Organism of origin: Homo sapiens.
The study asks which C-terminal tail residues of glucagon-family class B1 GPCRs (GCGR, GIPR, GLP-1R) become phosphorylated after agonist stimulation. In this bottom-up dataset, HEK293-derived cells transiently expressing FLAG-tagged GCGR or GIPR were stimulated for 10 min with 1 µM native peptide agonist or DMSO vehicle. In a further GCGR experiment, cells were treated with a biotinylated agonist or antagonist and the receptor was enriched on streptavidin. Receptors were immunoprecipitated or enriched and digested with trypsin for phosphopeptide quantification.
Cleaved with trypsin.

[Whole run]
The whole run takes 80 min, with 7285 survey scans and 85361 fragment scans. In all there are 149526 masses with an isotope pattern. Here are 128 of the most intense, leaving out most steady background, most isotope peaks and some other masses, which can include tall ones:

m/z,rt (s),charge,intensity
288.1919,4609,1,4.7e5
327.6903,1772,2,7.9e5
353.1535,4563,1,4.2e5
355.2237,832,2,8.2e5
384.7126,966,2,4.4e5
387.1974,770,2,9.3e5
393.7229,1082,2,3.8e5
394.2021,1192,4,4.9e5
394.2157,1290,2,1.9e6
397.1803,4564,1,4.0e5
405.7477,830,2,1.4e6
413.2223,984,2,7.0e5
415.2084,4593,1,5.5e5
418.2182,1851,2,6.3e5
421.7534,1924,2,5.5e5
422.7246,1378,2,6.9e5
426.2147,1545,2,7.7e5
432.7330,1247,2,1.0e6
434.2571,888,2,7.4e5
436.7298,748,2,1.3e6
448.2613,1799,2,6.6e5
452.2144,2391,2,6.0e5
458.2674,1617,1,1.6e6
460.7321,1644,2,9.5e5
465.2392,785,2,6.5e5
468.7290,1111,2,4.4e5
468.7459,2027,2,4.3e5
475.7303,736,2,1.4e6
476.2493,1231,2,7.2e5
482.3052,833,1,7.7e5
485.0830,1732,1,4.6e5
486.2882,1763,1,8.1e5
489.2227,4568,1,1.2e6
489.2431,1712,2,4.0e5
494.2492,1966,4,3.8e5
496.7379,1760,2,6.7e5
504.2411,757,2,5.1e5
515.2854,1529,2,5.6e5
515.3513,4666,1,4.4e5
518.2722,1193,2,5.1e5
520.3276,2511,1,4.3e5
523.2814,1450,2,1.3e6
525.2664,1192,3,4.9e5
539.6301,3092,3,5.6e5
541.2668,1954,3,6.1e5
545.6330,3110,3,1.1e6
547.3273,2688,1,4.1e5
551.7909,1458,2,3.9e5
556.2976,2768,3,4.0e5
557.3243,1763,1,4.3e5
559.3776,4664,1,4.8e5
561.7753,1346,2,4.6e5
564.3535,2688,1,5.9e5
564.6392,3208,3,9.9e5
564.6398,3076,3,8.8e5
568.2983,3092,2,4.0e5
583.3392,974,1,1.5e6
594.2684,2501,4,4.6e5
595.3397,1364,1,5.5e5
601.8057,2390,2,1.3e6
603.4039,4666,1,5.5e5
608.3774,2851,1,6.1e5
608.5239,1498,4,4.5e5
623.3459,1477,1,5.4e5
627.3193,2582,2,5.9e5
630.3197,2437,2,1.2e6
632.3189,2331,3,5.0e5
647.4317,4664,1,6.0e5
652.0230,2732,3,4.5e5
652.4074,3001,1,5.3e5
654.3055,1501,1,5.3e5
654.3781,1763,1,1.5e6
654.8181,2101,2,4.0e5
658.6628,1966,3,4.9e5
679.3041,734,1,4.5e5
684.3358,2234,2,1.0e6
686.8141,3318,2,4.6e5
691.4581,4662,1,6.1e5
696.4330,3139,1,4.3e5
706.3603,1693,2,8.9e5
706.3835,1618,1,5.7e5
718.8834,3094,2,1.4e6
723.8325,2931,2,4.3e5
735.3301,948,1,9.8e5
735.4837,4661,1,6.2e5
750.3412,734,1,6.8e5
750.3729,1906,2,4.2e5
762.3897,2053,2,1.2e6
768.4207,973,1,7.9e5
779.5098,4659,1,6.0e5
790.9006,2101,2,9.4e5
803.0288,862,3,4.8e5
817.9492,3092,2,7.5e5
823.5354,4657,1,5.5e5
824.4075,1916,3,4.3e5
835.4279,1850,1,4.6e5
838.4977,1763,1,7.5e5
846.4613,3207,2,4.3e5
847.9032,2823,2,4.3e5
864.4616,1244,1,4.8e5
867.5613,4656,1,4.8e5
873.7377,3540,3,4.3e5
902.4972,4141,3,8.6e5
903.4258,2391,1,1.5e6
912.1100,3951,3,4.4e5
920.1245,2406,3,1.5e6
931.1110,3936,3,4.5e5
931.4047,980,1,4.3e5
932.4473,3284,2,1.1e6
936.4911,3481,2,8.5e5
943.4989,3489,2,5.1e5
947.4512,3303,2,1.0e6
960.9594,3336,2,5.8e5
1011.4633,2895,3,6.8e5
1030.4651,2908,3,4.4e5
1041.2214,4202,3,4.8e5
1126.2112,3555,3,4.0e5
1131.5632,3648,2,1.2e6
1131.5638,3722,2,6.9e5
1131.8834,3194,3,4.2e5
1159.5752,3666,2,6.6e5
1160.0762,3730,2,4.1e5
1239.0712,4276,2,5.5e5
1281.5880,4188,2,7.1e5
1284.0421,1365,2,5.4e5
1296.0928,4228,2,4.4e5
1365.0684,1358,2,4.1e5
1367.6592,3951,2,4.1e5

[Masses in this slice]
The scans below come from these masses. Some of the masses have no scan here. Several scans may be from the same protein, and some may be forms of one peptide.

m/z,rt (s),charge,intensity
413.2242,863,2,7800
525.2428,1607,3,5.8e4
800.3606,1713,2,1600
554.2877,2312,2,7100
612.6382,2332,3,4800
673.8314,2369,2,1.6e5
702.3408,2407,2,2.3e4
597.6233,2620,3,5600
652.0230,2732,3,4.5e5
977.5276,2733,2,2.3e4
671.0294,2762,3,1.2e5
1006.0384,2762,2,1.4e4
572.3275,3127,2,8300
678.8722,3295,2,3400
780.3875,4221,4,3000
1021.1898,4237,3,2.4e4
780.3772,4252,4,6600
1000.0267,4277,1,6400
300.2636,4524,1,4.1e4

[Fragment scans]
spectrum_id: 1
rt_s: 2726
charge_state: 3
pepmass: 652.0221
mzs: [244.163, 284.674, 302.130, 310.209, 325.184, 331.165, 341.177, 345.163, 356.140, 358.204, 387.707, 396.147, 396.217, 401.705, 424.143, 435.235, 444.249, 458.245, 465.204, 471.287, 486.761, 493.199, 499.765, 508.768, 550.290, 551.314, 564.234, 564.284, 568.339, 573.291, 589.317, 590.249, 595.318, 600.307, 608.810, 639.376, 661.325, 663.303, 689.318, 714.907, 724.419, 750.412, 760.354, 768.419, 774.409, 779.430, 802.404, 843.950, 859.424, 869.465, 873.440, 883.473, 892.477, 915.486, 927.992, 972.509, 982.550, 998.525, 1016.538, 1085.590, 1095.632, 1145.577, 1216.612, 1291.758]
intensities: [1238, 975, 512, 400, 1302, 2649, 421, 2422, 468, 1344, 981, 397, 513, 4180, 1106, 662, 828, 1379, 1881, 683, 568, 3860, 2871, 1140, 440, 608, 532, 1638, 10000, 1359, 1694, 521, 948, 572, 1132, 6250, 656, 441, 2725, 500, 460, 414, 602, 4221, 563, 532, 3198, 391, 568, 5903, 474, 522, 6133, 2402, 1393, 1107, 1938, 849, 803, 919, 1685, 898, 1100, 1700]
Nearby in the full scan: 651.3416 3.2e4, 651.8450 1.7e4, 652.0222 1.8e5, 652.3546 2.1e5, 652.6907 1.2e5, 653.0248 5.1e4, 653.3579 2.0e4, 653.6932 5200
Sequences that fit:
1) VAPEEHPVLLTEAPLNPK [0.99]
Source protein: Actin, cytoplasmic 2 (ACTG1, P63261) (or a close relative)
Peaks accounted for: 244.163 is y2, 358.204 is y3, 471.287 is y4, 568.339 is y5, 284.674 is y5 2+, 639.376 is y6, 768.419 is y7, 869.465 is y8, 435.235 is y8 2+, 982.550 is y9, 1095.632 is y10, 1291.758 is y12, 714.907 is y13 2+, 779.430 is y14 2+, 843.950 is y15 2+, 892.477 is y16 2+, 595.318 is y16 3+, 927.992 is y17 2+, 663.303 is b6, 760.354 is b7, 859.424 is b8, 972.509 is b9, 486.761 is b9 2+, 1085.590 is b10, 341.177 is y3-NH3, 551.314 is y5-NH3, 750.412 is y7-H2O, 883.473 is y16-H2O 2+, 302.130 is int TEA, 310.209 is int PVL, 325.184 is int PLN, 356.140 is int PEE, 396.147 is int EEH, 493.199 is int PEEH, 590.249 is int PEEHP, 689.318 is int PEEHPV

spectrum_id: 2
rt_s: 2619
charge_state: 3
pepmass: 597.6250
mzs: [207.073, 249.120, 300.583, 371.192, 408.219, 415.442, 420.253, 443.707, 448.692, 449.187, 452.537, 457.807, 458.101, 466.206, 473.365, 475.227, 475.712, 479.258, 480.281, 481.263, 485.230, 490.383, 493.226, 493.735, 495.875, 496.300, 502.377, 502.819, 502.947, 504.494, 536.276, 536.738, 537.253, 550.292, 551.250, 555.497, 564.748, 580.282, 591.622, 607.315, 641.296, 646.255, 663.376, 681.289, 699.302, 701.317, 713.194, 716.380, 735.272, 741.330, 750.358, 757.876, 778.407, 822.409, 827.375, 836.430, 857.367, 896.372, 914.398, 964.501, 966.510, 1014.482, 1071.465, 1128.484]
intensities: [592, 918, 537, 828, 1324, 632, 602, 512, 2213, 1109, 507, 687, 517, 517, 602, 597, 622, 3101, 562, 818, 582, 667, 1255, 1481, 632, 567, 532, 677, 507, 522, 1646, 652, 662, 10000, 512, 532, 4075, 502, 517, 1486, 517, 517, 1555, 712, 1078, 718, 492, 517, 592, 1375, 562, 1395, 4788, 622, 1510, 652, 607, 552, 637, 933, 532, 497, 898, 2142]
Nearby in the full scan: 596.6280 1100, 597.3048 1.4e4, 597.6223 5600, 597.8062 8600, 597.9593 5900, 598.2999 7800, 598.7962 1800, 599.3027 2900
Sequences that fit:
1) FEEH[Carbamidomethyl]VQSVDIAAFNK [0.60]
2) FEE[Carbamidomethyl]HVQSVDIAAFNK [0.10]
Positional isomers that this scan does not fully resolve.
Source protein: Elongation factor 1-delta (EEF1D, P29692), if the peptide is right
Peaks accounted for, assuming the first: 408.219 is y3, 479.258 is y4, 550.292 is y5, 663.376 is y6, 778.407 is y7, 964.501 is y9, 757.876 is y13 2+, 822.409 is y14 2+, 699.302 is b5, 827.375 is b6, 914.398 is b7, 1128.484 is b9, 564.748 is b9 2+, 681.289 is b5-H2O, 896.372 is b7-H2O, 448.692 is b7-H2O 2+, 449.187 is b7-NH3 2+, 249.120 is a2, 591.622 is prec-H2O 3+, 371.192 is int DIAA, 551.250 is int EH[Carbamidomethyl]VQ

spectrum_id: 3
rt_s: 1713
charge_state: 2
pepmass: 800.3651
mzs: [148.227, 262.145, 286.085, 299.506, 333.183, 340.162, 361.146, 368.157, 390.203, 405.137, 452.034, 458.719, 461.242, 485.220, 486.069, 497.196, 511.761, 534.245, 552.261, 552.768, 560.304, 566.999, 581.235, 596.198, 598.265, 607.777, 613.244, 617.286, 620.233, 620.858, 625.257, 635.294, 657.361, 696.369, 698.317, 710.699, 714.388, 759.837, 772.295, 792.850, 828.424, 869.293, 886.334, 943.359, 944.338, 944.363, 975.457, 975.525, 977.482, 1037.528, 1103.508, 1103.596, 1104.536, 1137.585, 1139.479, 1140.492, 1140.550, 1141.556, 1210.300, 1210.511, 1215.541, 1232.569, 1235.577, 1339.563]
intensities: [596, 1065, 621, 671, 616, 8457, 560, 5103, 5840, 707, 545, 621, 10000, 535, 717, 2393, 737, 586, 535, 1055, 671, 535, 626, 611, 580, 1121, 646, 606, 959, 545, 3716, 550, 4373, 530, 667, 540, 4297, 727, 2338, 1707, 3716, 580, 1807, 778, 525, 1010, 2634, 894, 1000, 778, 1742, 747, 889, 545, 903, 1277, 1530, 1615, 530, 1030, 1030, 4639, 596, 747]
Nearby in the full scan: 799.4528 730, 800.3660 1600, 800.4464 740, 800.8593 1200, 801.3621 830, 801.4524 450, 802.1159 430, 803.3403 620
Sequences that fit:
1) [Carbamidomethyl]-FYEQM[Oxidation]NGPVAGASR [0.80]
Source protein: Elongation factor 1-delta (EEF1D, P29692), if the peptide is right
Peaks accounted for: 262.145 is y2, 333.183 is y3, 390.203 is y4, 461.242 is y5, 560.304 is y6, 657.361 is y7, 714.388 is y8, 828.424 is y9, 975.457 is y10, 1103.508 is y11, 552.261 is y11 2+, 1232.569 is y12, 698.317 is y13 2+, 368.157 is b2, 497.196 is b3, 625.257 is b4, 772.295 is b5, 886.334 is b6, 943.359 is b7, 1139.479 is b9, 1210.511 is b10, 696.369 is y8-H2O, 1215.541 is y12-NH3, 607.777 is y12-H2O 2+, 869.293 is b6-NH3, 340.162 is a2, 405.137 is int EQM[Oxidation], 1140.492 is b9 isotope

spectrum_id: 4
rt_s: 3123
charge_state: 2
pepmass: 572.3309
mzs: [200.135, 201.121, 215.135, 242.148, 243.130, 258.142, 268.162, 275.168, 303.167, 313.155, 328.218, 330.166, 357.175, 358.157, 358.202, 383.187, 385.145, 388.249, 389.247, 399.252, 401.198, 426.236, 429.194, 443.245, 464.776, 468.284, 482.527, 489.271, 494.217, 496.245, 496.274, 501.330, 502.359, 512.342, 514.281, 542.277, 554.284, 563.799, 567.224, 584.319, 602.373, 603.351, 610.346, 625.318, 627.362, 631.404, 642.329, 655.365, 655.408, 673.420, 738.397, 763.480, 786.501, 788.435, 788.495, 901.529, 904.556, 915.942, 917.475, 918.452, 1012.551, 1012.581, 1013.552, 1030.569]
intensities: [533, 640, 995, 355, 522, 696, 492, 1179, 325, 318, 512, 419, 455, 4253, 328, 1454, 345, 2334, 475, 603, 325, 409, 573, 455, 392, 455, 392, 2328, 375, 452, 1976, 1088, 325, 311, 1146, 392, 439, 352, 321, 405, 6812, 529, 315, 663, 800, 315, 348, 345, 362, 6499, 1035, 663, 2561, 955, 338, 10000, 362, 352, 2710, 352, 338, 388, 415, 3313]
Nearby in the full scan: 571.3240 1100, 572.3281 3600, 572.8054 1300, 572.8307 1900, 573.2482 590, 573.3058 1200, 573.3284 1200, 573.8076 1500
Sequences that fit:
1) LEDLATLIQK [0.99]
Source protein: Unconventional myosin-Ib (MYO1B, O43795)
Peaks accounted for: 275.168 is y2, 388.249 is y3, 501.330 is y4, 602.373 is y5, 673.420 is y6, 786.501 is y7, 901.529 is y8, 1030.569 is y9, 243.130 is b2, 358.157 is b3, 542.277 is b5, 258.142 is y2-NH3, 655.408 is y6-H2O, 1012.551 is y9-H2O, 1013.552 is y9-NH3, 625.318 is b6-H2O, 738.397 is b7-H2O, 215.135 is a2, 330.166 is a3, 514.281 is a5, 242.148 is int IQ, 328.218 is int TLI, 401.198 is int DLAT, 429.194 is int EDLA

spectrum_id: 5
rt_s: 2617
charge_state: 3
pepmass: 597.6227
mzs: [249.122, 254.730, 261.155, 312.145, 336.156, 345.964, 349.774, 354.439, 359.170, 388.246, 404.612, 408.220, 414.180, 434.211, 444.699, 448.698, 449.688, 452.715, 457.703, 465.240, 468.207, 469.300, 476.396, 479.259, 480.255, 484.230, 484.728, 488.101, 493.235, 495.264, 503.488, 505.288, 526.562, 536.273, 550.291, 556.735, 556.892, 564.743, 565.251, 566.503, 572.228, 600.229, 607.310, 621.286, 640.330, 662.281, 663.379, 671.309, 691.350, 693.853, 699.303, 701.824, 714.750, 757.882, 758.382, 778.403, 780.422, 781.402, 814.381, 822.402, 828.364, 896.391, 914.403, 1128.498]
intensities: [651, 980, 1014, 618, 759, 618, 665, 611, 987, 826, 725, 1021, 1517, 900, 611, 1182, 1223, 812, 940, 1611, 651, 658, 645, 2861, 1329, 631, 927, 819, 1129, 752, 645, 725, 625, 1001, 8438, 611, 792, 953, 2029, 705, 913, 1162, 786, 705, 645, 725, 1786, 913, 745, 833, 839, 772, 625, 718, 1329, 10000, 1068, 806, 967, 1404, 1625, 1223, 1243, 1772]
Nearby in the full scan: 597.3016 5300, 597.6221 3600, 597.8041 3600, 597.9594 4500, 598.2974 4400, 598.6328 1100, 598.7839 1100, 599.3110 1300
Sequences that fit:
1) FEEH[Carbamidomethyl]VQSVDIAAFNK [0.60]
2) FEE[Carbamidomethyl]HVQSVDIAAFNK [0.10]
Positional isomers that this scan does not fully resolve.
Source protein: Elongation factor 1-delta (EEF1D, P29692), if the peptide is right
Peaks accounted for, assuming the first: 261.155 is y2, 408.220 is y3, 479.259 is y4, 550.291 is y5, 663.379 is y6, 778.403 is y7, 757.882 is y13 2+, 822.402 is y14 2+, 600.229 is b4, 699.303 is b5, 414.180 is b6 2+, 914.403 is b7, 457.703 is b7 2+, 1128.498 is b9, 564.743 is b9 2+, 621.286 is b10 2+, 896.391 is b7-H2O, 448.698 is b7-H2O 2+, 814.381 is b14-NH3 2+, 249.122 is a2, 671.309 is a5

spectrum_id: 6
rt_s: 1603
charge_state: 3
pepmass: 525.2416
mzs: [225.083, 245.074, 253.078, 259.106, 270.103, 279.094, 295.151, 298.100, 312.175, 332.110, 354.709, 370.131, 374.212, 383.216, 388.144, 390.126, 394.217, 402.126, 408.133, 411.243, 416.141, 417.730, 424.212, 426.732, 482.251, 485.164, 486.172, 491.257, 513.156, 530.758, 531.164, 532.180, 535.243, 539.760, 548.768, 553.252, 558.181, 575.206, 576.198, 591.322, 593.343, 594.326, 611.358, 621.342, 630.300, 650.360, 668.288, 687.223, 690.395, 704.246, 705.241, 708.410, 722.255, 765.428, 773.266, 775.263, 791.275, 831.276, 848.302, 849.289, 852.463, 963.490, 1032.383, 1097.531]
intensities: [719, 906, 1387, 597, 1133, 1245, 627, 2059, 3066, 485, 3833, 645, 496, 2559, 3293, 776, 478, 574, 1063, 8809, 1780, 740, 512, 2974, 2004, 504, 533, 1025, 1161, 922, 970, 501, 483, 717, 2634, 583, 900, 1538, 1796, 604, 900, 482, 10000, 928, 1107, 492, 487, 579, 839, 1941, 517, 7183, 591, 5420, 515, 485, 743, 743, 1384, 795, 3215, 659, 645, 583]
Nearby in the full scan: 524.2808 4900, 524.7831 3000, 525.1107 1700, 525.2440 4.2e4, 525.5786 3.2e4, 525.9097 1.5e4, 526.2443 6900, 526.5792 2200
Sequences that fit:
1) [Carbamidomethyl]-QEYDESGPSIVHR [0.65]
2) QE[Carbamidomethyl]YDESGPSIVHR [0.05]
Positional isomers that this scan does not fully resolve.
Source protein: Actin, cytoplasmic 2 (ACTG1, P63261) (or a close relative), if the peptide is right
Peaks accounted for, assuming the first: 312.175 is y2, 411.243 is y3, 611.358 is y5, 708.410 is y6, 354.709 is y6 2+, 765.428 is y7, 383.216 is y7 2+, 852.463 is y8, 426.732 is y8 2+, 491.257 is y9 2+, 548.768 is y10 2+, 630.300 is y11 2+, 722.255 is b5, 295.151 is y2-NH3, 394.217 is y3-NH3, 593.343 is y5-H2O, 594.326 is y5-NH3, 690.395 is y6-H2O, 374.212 is y7-H2O 2+, 417.730 is y8-H2O 2+, 963.490 is y9-H2O, 482.251 is y9-H2O 2+, 539.760 is y10-H2O 2+, 298.100 is b2-NH3, 575.206 is b4-H2O, 704.246 is b5-H2O, 791.275 is b6-H2O, 848.302 is b7-H2O, 849.289 is b7-NH3, 1032.383 is b9-H2O, 245.074 is int DE, 279.094 is int YD

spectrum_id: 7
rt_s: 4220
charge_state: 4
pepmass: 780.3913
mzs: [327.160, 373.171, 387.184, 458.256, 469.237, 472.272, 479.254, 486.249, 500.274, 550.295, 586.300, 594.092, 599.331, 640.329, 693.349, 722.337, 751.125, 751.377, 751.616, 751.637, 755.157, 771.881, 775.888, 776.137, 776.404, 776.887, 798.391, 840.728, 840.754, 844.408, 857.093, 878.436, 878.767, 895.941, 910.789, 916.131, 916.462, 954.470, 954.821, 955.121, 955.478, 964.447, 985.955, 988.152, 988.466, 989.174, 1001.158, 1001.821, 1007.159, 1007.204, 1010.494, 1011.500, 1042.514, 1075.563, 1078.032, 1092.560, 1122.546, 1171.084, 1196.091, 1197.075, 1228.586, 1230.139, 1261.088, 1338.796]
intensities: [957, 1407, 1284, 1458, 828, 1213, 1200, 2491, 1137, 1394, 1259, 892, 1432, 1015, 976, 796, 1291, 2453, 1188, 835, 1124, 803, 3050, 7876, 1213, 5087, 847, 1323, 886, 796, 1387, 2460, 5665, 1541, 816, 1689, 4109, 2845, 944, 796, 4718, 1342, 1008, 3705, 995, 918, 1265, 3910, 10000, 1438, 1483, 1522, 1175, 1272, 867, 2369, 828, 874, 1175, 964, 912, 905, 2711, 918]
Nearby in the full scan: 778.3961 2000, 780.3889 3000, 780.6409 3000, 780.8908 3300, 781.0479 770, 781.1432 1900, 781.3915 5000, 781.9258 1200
Sequences that fit:
1) VGTDLLEEEITKFEEH[Carbamidomethyl]VQSVDIAAFNK [0.60]
2) VGTDLLEEEITKFEE[Carbamidomethyl]HVQSVDIAAFNK [0.05]
3) VGTDLLEEEITKFE[Carbamidomethyl]EHVQSVDIAAFNK [0.05]
Positional isomers that this scan does not fully resolve.
Source protein: Elongation factor 1-delta (EEF1D, P29692), if the peptide is right
Peaks accounted for, assuming the first: 479.254 is y4, 550.295 is y5, 1092.560 is y10, 693.349 is y12 2+, 895.941 is y15 2+, 640.329 is y16 3+, 1010.494 is y17 2+, 1196.091 is y20 2+, 840.754 is y21 3+, 878.436 is y22 3+, 916.131 is y23 3+, 954.470 is y24 3+, 988.152 is y25 3+, 1007.159 is y26 3+, 373.171 is b4, 486.249 is b5, 599.331 is b6, 964.447 is b16 2+, 1078.032 is b18 2+, 1171.084 is b20 2+, 1228.586 is b21 2+, 857.093 is b22 3+, 1122.546 is y19-H2O 2+, 955.478 is b16-H2O 2+, 458.256 is a5, 775.888 is prec-H2O 4+, 776.137 is prec-NH3 4+, 387.184 is int GTDL, 472.272 is int EITK, 878.767 is y22 3+ isotope, 916.462 is y23 3+ isotope

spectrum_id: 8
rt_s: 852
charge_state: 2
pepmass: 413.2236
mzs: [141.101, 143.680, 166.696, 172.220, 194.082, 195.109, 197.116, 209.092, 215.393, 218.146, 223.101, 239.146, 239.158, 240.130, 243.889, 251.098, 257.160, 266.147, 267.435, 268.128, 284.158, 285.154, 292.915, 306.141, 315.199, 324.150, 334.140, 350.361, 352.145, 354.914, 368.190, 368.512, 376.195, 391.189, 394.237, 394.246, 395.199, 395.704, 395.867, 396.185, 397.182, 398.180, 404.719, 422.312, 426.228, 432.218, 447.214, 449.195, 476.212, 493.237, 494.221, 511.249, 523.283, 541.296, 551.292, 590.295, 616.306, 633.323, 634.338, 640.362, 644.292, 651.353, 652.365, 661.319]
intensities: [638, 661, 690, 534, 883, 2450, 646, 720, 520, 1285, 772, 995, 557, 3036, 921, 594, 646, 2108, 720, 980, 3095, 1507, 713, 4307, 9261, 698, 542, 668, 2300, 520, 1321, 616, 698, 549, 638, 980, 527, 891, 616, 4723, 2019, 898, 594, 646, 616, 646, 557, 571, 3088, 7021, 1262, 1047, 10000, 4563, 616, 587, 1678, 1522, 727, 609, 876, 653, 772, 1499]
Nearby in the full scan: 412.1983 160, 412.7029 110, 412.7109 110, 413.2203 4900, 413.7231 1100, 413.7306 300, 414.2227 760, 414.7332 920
Sequences that fit:
1) [Carbamidomethyl]-QVEPPAK [0.55]
Source protein: Elongation factor 1-delta (EEF1D, P29692), if the peptide is right
Peaks accounted for: 218.146 is y2, 315.199 is y3, 541.296 is y5, 640.362 is y6, 285.154 is b2, 511.249 is b4, 523.283 is y5-H2O, 268.128 is b2-NH3, 396.185 is b3-H2O, 493.237 is b4-H2O, 494.221 is b4-NH3, 590.295 is b5-H2O, 661.319 is b6-H2O, 257.160 is a2, 404.719 is prec-NH3 2+, 266.147 is int PPA, 306.141 is int EPP-H2O, 324.150 is int EPP

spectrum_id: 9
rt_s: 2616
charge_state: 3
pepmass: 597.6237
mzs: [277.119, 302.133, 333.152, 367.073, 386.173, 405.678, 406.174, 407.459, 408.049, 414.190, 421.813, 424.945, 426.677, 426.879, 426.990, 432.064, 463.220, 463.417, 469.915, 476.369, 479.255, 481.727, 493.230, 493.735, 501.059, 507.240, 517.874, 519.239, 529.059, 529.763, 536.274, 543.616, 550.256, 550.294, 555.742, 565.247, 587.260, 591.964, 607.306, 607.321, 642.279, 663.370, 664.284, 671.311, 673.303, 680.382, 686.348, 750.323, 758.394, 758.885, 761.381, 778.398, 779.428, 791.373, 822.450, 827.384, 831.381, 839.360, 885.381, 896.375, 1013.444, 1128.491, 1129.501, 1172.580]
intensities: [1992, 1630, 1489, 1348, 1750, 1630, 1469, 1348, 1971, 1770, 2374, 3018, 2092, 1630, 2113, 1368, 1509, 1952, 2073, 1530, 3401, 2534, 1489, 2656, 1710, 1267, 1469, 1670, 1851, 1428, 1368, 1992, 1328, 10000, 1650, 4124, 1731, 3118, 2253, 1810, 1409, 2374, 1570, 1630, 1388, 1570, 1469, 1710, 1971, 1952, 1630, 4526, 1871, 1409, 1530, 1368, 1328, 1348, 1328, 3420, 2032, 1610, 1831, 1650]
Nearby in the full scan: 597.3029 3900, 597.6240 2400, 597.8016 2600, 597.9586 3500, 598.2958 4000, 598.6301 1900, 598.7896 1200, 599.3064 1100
Sequences that fit:
1) FEEH[Carbamidomethyl]VQSVDIAAFNK [0.20]
2) [Carbamidomethyl]-FEEHVQSVDIAAFNK [0.10]
Positional isomers that this scan does not fully resolve.
Source protein: Elongation factor 1-delta (EEF1D, P29692), if the peptide is right
Peaks accounted for, assuming the first: 479.255 is y4, 550.294 is y5, 663.370 is y6, 778.398 is y7, 277.119 is b2, 827.384 is b6, 414.190 is b6 2+, 507.240 is b8 2+, 1128.491 is b9, 761.381 is y7-NH3, 405.678 is b6-NH3 2+, 896.375 is b7-H2O, 555.742 is b9-H2O 2+, 591.964 is prec-NH3 3+, 302.133 is int SVD, 333.152 is int AFN, 1129.501 is b9 isotope

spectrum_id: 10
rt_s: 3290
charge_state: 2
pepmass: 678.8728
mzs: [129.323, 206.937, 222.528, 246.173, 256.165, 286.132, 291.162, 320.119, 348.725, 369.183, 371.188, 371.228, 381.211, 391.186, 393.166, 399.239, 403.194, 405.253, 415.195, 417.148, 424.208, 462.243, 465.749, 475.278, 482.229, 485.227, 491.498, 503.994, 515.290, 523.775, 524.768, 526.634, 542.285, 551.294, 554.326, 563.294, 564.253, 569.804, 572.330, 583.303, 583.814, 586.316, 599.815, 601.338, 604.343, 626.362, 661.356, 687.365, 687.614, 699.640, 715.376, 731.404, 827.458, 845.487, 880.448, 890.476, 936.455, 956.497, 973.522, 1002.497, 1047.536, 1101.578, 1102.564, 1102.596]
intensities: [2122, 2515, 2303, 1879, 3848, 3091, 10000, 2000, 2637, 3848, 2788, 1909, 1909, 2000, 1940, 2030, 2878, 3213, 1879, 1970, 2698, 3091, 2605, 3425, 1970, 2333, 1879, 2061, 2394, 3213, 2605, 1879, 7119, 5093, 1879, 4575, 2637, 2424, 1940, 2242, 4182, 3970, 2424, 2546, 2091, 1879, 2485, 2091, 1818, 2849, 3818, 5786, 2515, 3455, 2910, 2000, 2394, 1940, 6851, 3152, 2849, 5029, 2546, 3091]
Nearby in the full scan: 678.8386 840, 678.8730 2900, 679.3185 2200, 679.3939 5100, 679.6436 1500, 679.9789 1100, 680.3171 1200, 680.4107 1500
Sequences that fit: unidentified

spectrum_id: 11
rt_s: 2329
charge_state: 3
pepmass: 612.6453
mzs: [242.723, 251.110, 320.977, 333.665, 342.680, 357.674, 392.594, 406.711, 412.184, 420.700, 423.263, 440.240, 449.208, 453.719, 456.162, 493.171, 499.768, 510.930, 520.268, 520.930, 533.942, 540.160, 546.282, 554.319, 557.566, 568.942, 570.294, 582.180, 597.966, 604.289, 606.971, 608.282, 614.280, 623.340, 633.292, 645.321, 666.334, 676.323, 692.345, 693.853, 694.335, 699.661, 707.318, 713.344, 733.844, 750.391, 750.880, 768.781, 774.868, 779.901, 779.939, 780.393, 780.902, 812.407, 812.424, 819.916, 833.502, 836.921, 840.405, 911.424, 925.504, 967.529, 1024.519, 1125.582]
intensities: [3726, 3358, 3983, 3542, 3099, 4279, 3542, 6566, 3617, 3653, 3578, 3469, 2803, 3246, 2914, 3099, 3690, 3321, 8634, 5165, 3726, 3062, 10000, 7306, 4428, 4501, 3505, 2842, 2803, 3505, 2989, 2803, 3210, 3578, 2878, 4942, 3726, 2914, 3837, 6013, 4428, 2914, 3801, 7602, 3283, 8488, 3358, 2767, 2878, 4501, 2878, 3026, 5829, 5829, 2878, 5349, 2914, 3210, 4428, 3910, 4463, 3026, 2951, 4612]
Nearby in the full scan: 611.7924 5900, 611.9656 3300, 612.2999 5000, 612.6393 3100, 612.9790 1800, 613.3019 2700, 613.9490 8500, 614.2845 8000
Sequences that fit:
1) AAH[Carbamidomethyl]IFNEALVC[Carbamidomethyl]HQIR [0.50]
2) [Carbamidomethyl]-AAHIFNEALVC[Carbamidomethyl]HQIR [0.20]
Positional isomers that this scan does not fully resolve.
Source protein: Unconventional myosin-Ib (MYO1B, O43795), if the peptide is right
Peaks accounted for, assuming the first: 713.344 is y5, 812.424 is y6, 406.711 is y6 2+, 925.504 is y7, 1125.582 is y9, 693.853 is y11 2+, 750.391 is y12 2+, 840.405 is b7, 420.700 is b7 2+, 911.424 is b8, 1024.519 is b9, 774.868 is b13 2+, 694.335 is b6-NH3, 412.184 is b7-NH3 2+, 812.407 is a7, 606.971 is prec-NH3 3+

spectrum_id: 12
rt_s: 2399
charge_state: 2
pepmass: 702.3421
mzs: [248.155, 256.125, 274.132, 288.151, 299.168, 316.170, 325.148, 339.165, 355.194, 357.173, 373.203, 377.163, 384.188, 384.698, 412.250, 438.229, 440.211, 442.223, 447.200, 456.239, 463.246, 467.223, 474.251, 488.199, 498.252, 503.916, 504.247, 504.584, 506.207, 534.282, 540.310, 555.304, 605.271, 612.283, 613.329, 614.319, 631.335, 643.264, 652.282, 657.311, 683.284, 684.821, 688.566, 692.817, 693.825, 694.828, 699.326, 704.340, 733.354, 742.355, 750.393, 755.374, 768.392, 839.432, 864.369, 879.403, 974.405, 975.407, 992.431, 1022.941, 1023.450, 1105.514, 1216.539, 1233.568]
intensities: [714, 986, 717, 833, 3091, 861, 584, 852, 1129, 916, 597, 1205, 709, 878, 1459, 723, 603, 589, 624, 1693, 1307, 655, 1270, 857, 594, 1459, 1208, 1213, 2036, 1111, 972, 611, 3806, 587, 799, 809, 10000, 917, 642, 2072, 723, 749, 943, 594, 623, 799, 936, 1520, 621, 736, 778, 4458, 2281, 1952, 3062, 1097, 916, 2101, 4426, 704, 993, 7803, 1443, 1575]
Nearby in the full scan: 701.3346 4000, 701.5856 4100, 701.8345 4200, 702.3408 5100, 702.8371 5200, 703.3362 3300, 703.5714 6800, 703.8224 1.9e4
Sequences that fit:
1) [Carbamidomethyl]-LQIQC[Carbamidomethyl]VVEDDK [0.90]
Source protein: Elongation factor 1-delta (EEF1D, P29692) (or a close relative)
Peaks accounted for: 377.163 is y3, 506.207 is y4, 605.271 is y5, 704.340 is y6, 864.369 is y7, 992.431 is y8, 1105.514 is y9, 1233.568 is y10, 299.168 is b2, 412.250 is b3, 540.310 is b4, 488.199 is y4-H2O, 974.405 is y8-H2O, 975.407 is y8-NH3, 1216.539 is y10-NH3, 693.825 is prec-NH3 2+

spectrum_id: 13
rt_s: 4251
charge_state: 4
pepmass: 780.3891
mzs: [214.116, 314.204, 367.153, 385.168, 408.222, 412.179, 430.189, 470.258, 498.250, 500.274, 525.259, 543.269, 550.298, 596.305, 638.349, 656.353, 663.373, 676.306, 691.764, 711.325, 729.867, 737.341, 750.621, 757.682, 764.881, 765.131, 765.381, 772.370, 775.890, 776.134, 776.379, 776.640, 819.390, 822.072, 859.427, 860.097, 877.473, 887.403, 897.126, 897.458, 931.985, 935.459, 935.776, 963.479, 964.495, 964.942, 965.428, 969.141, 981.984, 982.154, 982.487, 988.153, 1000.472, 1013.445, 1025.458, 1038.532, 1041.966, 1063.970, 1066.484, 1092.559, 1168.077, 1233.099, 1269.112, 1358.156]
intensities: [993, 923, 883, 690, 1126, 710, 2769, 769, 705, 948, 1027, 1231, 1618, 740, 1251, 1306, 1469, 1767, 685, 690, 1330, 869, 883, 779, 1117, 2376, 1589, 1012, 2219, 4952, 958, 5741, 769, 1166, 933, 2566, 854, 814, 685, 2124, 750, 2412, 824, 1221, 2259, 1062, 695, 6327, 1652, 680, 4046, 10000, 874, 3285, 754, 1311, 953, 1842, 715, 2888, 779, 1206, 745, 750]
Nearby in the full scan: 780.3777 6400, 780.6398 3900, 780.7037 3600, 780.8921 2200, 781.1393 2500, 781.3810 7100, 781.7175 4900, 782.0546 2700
Sequences that fit:
1) [Carbamidomethyl]-VGTDLLEEEITKFEEHVQSVDIAAFNK [0.75]
Source protein: Elongation factor 1-delta (EEF1D, P29692), if the peptide is right
Peaks accounted for: 408.222 is y3, 550.298 is y5, 663.373 is y6, 877.473 is y8, 964.495 is y9, 1092.559 is y10, 596.305 is y11 2+, 981.984 is y17 2+, 1038.532 is y18 2+, 859.427 is y22 3+, 897.126 is y23 3+, 935.459 is y24 3+, 969.141 is y25 3+, 988.153 is y26 3+, 214.116 is b2, 430.189 is b4, 543.269 is b5, 656.353 is b6, 819.390 is b21 3+, 412.179 is b4-H2O, 525.259 is b5-H2O, 638.349 is b6-H2O, 1025.458 is b9-H2O, 887.403 is b15-NH3 2+, 775.890 is prec-H2O 4+, 776.134 is prec-NH3 4+, 776.379 is prec-NH3 4+ isotope, 897.458 is y23 3+ isotope

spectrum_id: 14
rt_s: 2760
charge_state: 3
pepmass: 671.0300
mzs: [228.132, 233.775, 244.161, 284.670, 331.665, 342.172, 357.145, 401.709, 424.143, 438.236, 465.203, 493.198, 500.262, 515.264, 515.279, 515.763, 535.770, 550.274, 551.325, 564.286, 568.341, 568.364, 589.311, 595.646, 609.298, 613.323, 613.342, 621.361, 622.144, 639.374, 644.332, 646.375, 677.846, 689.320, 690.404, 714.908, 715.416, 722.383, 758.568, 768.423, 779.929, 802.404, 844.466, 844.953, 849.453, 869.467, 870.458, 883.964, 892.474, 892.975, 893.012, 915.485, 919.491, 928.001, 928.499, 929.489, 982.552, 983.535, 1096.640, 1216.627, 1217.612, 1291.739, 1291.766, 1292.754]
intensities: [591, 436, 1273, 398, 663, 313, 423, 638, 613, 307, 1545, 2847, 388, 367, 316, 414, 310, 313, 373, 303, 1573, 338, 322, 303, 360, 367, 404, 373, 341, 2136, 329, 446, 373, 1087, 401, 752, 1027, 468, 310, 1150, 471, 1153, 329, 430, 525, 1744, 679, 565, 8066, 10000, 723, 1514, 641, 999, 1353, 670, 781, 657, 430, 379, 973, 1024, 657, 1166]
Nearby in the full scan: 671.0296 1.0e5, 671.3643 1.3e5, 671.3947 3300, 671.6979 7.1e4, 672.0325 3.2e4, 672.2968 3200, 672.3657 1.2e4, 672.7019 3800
Against scan 1, this peptide measures about 57.02 Da heavier. The peaks in common include scan 1's y6, y7, y8, y9, y12, y13 2+, y16 2+ and y17 2+. Shifted by that mass, divided by the ion's charge: that scan's b9 2+ to 515.279.
Sequences that fit:
1) [Carbamidomethyl]-VAPEEHPVLLTEAPLNPK [0.85]
Source protein: Actin, cytoplasmic 2 (ACTG1, P63261) (or a close relative)
Peaks accounted for: 244.161 is y2, 568.341 is y5, 284.670 is y5 2+, 639.374 is y6, 768.423 is y7, 869.467 is y8, 982.552 is y9, 1291.766 is y12, 646.375 is y12 2+, 714.908 is y13 2+, 892.474 is y16 2+, 928.001 is y17 2+, 228.132 is b2, 515.279 is b9 2+, 722.383 is b13 2+, 551.325 is y5-NH3, 883.964 is y16-NH3 2+, 919.491 is y17-NH3 2+, 613.342 is b11-H2O 2+, 677.846 is b12-H2O 2+, 493.198 is int PEEH, 689.320 is int PEEHPV, 715.416 is y13 2+ isotope, 892.975 is y16 2+ isotope, 928.499 is y17 2+ isotope

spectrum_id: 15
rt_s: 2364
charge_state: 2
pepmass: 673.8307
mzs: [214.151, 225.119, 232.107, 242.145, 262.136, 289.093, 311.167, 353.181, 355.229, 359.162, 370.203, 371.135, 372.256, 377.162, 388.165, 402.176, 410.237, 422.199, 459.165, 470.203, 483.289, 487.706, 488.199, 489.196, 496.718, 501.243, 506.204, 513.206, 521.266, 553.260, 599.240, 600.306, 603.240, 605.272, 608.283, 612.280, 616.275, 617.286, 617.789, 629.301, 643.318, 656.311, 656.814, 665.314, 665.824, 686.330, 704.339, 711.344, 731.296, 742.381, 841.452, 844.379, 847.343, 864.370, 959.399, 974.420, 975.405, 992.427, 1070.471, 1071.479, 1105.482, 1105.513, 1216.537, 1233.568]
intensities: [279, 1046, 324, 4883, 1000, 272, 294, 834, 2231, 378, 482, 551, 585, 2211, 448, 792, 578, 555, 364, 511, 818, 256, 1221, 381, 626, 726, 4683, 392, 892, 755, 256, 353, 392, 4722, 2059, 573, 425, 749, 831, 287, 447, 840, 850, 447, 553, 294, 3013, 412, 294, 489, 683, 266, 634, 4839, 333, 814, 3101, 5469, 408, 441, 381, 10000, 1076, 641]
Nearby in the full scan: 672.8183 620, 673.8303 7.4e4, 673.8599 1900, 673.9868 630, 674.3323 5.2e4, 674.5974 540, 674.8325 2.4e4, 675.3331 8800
Compared with scan 12, this peptide measures about 57.02 Da lighter. Recurring here: that scan's y3, y4, y5, y6, y7, y8, y9 and y10. Shifted by that mass: scan 12's b2 to 242.145, b3 to 355.229, b4 to 483.289.
Sequences that fit:
1) LQIQC[Carbamidomethyl]VVEDDK [0.99]
Source protein: Elongation factor 1-delta (EEF1D, P29692) (or a close relative)
Peaks accounted for: 262.136 is y2, 377.162 is y3, 506.204 is y4, 605.272 is y5, 704.339 is y6, 864.370 is y7, 992.427 is y8, 496.718 is y8 2+, 1105.513 is y9, 553.260 is y9 2+, 1233.568 is y10, 617.286 is y10 2+, 242.145 is b2, 355.229 is b3, 483.289 is b4, 643.318 is b5, 742.381 is b6, 841.452 is b7, 488.199 is y4-H2O, 686.330 is y6-H2O, 847.343 is y7-NH3, 974.420 is y8-H2O, 975.405 is y8-NH3, 487.706 is y8-H2O 2+, 1216.537 is y10-NH3, 608.283 is y10-H2O 2+, 225.119 is b2-NH3, 214.151 is a2, 665.314 is prec-NH3 2+, 289.093 is int QC[Carbamidomethyl], 370.203 is int QIQ, 402.176 is int IQC[Carbamidomethyl], 459.165 is int VEDD, 501.243 is int IQC[Carbamidomethyl]V, 617.789 is y10 2+ isotope

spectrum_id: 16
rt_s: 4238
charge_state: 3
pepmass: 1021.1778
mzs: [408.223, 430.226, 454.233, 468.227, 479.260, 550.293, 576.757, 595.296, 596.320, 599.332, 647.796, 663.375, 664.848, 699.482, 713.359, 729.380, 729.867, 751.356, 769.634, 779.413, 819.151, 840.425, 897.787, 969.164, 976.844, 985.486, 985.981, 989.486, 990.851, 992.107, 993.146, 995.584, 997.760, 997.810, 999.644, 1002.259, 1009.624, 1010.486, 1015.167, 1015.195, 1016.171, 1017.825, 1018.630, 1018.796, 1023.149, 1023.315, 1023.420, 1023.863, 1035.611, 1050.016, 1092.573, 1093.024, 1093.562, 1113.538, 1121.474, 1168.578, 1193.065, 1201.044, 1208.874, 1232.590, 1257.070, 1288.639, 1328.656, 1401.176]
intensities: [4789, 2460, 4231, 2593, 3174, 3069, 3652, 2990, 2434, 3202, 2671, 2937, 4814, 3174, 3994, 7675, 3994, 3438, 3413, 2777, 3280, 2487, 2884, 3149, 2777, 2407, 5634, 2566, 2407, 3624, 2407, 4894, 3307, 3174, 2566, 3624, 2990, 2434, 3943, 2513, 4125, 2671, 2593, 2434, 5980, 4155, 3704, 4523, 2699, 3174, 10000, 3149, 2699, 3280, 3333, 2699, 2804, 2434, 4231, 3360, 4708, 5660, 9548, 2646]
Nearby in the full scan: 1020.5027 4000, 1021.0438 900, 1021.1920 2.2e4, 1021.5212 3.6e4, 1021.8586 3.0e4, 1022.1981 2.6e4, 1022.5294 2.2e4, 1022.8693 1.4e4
Sequences that fit:
1) VGTDLLEEEITKFEEHVQSVDIAAFNK [0.90]
Source protein: Elongation factor 1-delta (EEF1D, P29692)
Peaks accounted for: 408.223 is y3, 479.260 is y4, 550.293 is y5, 663.375 is y6, 1092.573 is y10, 596.320 is y11 2+, 729.380 is y13 2+, 1288.639 is y22 2+, 599.332 is b6, 664.848 is b12 2+, 985.486 is b17 2+, 1093.024 is b19 2+, 1401.176 is b25 2+, 729.867 is b13-NH3 2+, 1015.167 is prec-H2O 3+, 985.981 is b17 2+ isotope

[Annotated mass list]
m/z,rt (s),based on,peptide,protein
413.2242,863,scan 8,[Carbamidomethyl]-QVEPPAK (uncertain),"EEF1D, if the peptide is right"
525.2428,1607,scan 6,[Carbamidomethyl]-QEYDESGPSIVHR (uncertain),"ACTG1 (or a close relative), if the peptide is right"
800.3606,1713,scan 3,[Carbamidomethyl]-FYEQM[Oxidation]NGPVAGASR (uncertain),"EEF1D, if the peptide is right"
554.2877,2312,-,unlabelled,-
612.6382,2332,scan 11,AAH[Carbamidomethyl]IFNEALVC[Carbamidomethyl]HQIR (uncertain),"MYO1B, if the peptide is right"
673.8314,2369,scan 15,LQIQC[Carbamidomethyl]VVEDDK,EEF1D (or a close relative)
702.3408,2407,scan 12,[Carbamidomethyl]-LQIQC[Carbamidomethyl]VVEDDK,EEF1D (or a close relative)
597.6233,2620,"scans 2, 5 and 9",FEEH[Carbamidomethyl]VQSVDIAAFNK (uncertain),"EEF1D, if the peptide is right"
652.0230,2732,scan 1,VAPEEHPVLLTEAPLNPK,ACTG1 (or a close relative)
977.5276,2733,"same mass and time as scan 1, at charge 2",VAPEEHPVLLTEAPLNPK,ACTG1 (or a close relative)
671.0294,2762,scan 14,[Carbamidomethyl]-VAPEEHPVLLTEAPLNPK,ACTG1 (or a close relative)
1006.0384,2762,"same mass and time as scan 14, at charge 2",[Carbamidomethyl]-VAPEEHPVLLTEAPLNPK,ACTG1 (or a close relative)
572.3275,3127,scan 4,LEDLATLIQK,MYO1B
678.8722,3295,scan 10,unlabelled,-
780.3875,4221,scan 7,VGTDLLEEEITKFEEH[Carbamidomethyl]VQSVDIAAFNK (uncertain),"EEF1D, if the peptide is right"
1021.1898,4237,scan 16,VGTDLLEEEITKFEEHVQSVDIAAFNK,EEF1D
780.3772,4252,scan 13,[Carbamidomethyl]-VGTDLLEEEITKFEEHVQSVDIAAFNK (uncertain),"EEF1D, if the peptide is right"
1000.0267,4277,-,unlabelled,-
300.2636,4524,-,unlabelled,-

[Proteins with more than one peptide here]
- Scans 12, 15 and 16: 2 peptides of Elongation factor 1-delta (EEF1D, P29692). These scans cover residues 243-280 of its 281 residues. 1 of the peptides could also come from a close relative. Scans 2, 3, 5, 7, 8, 9 and 13 may belong here too.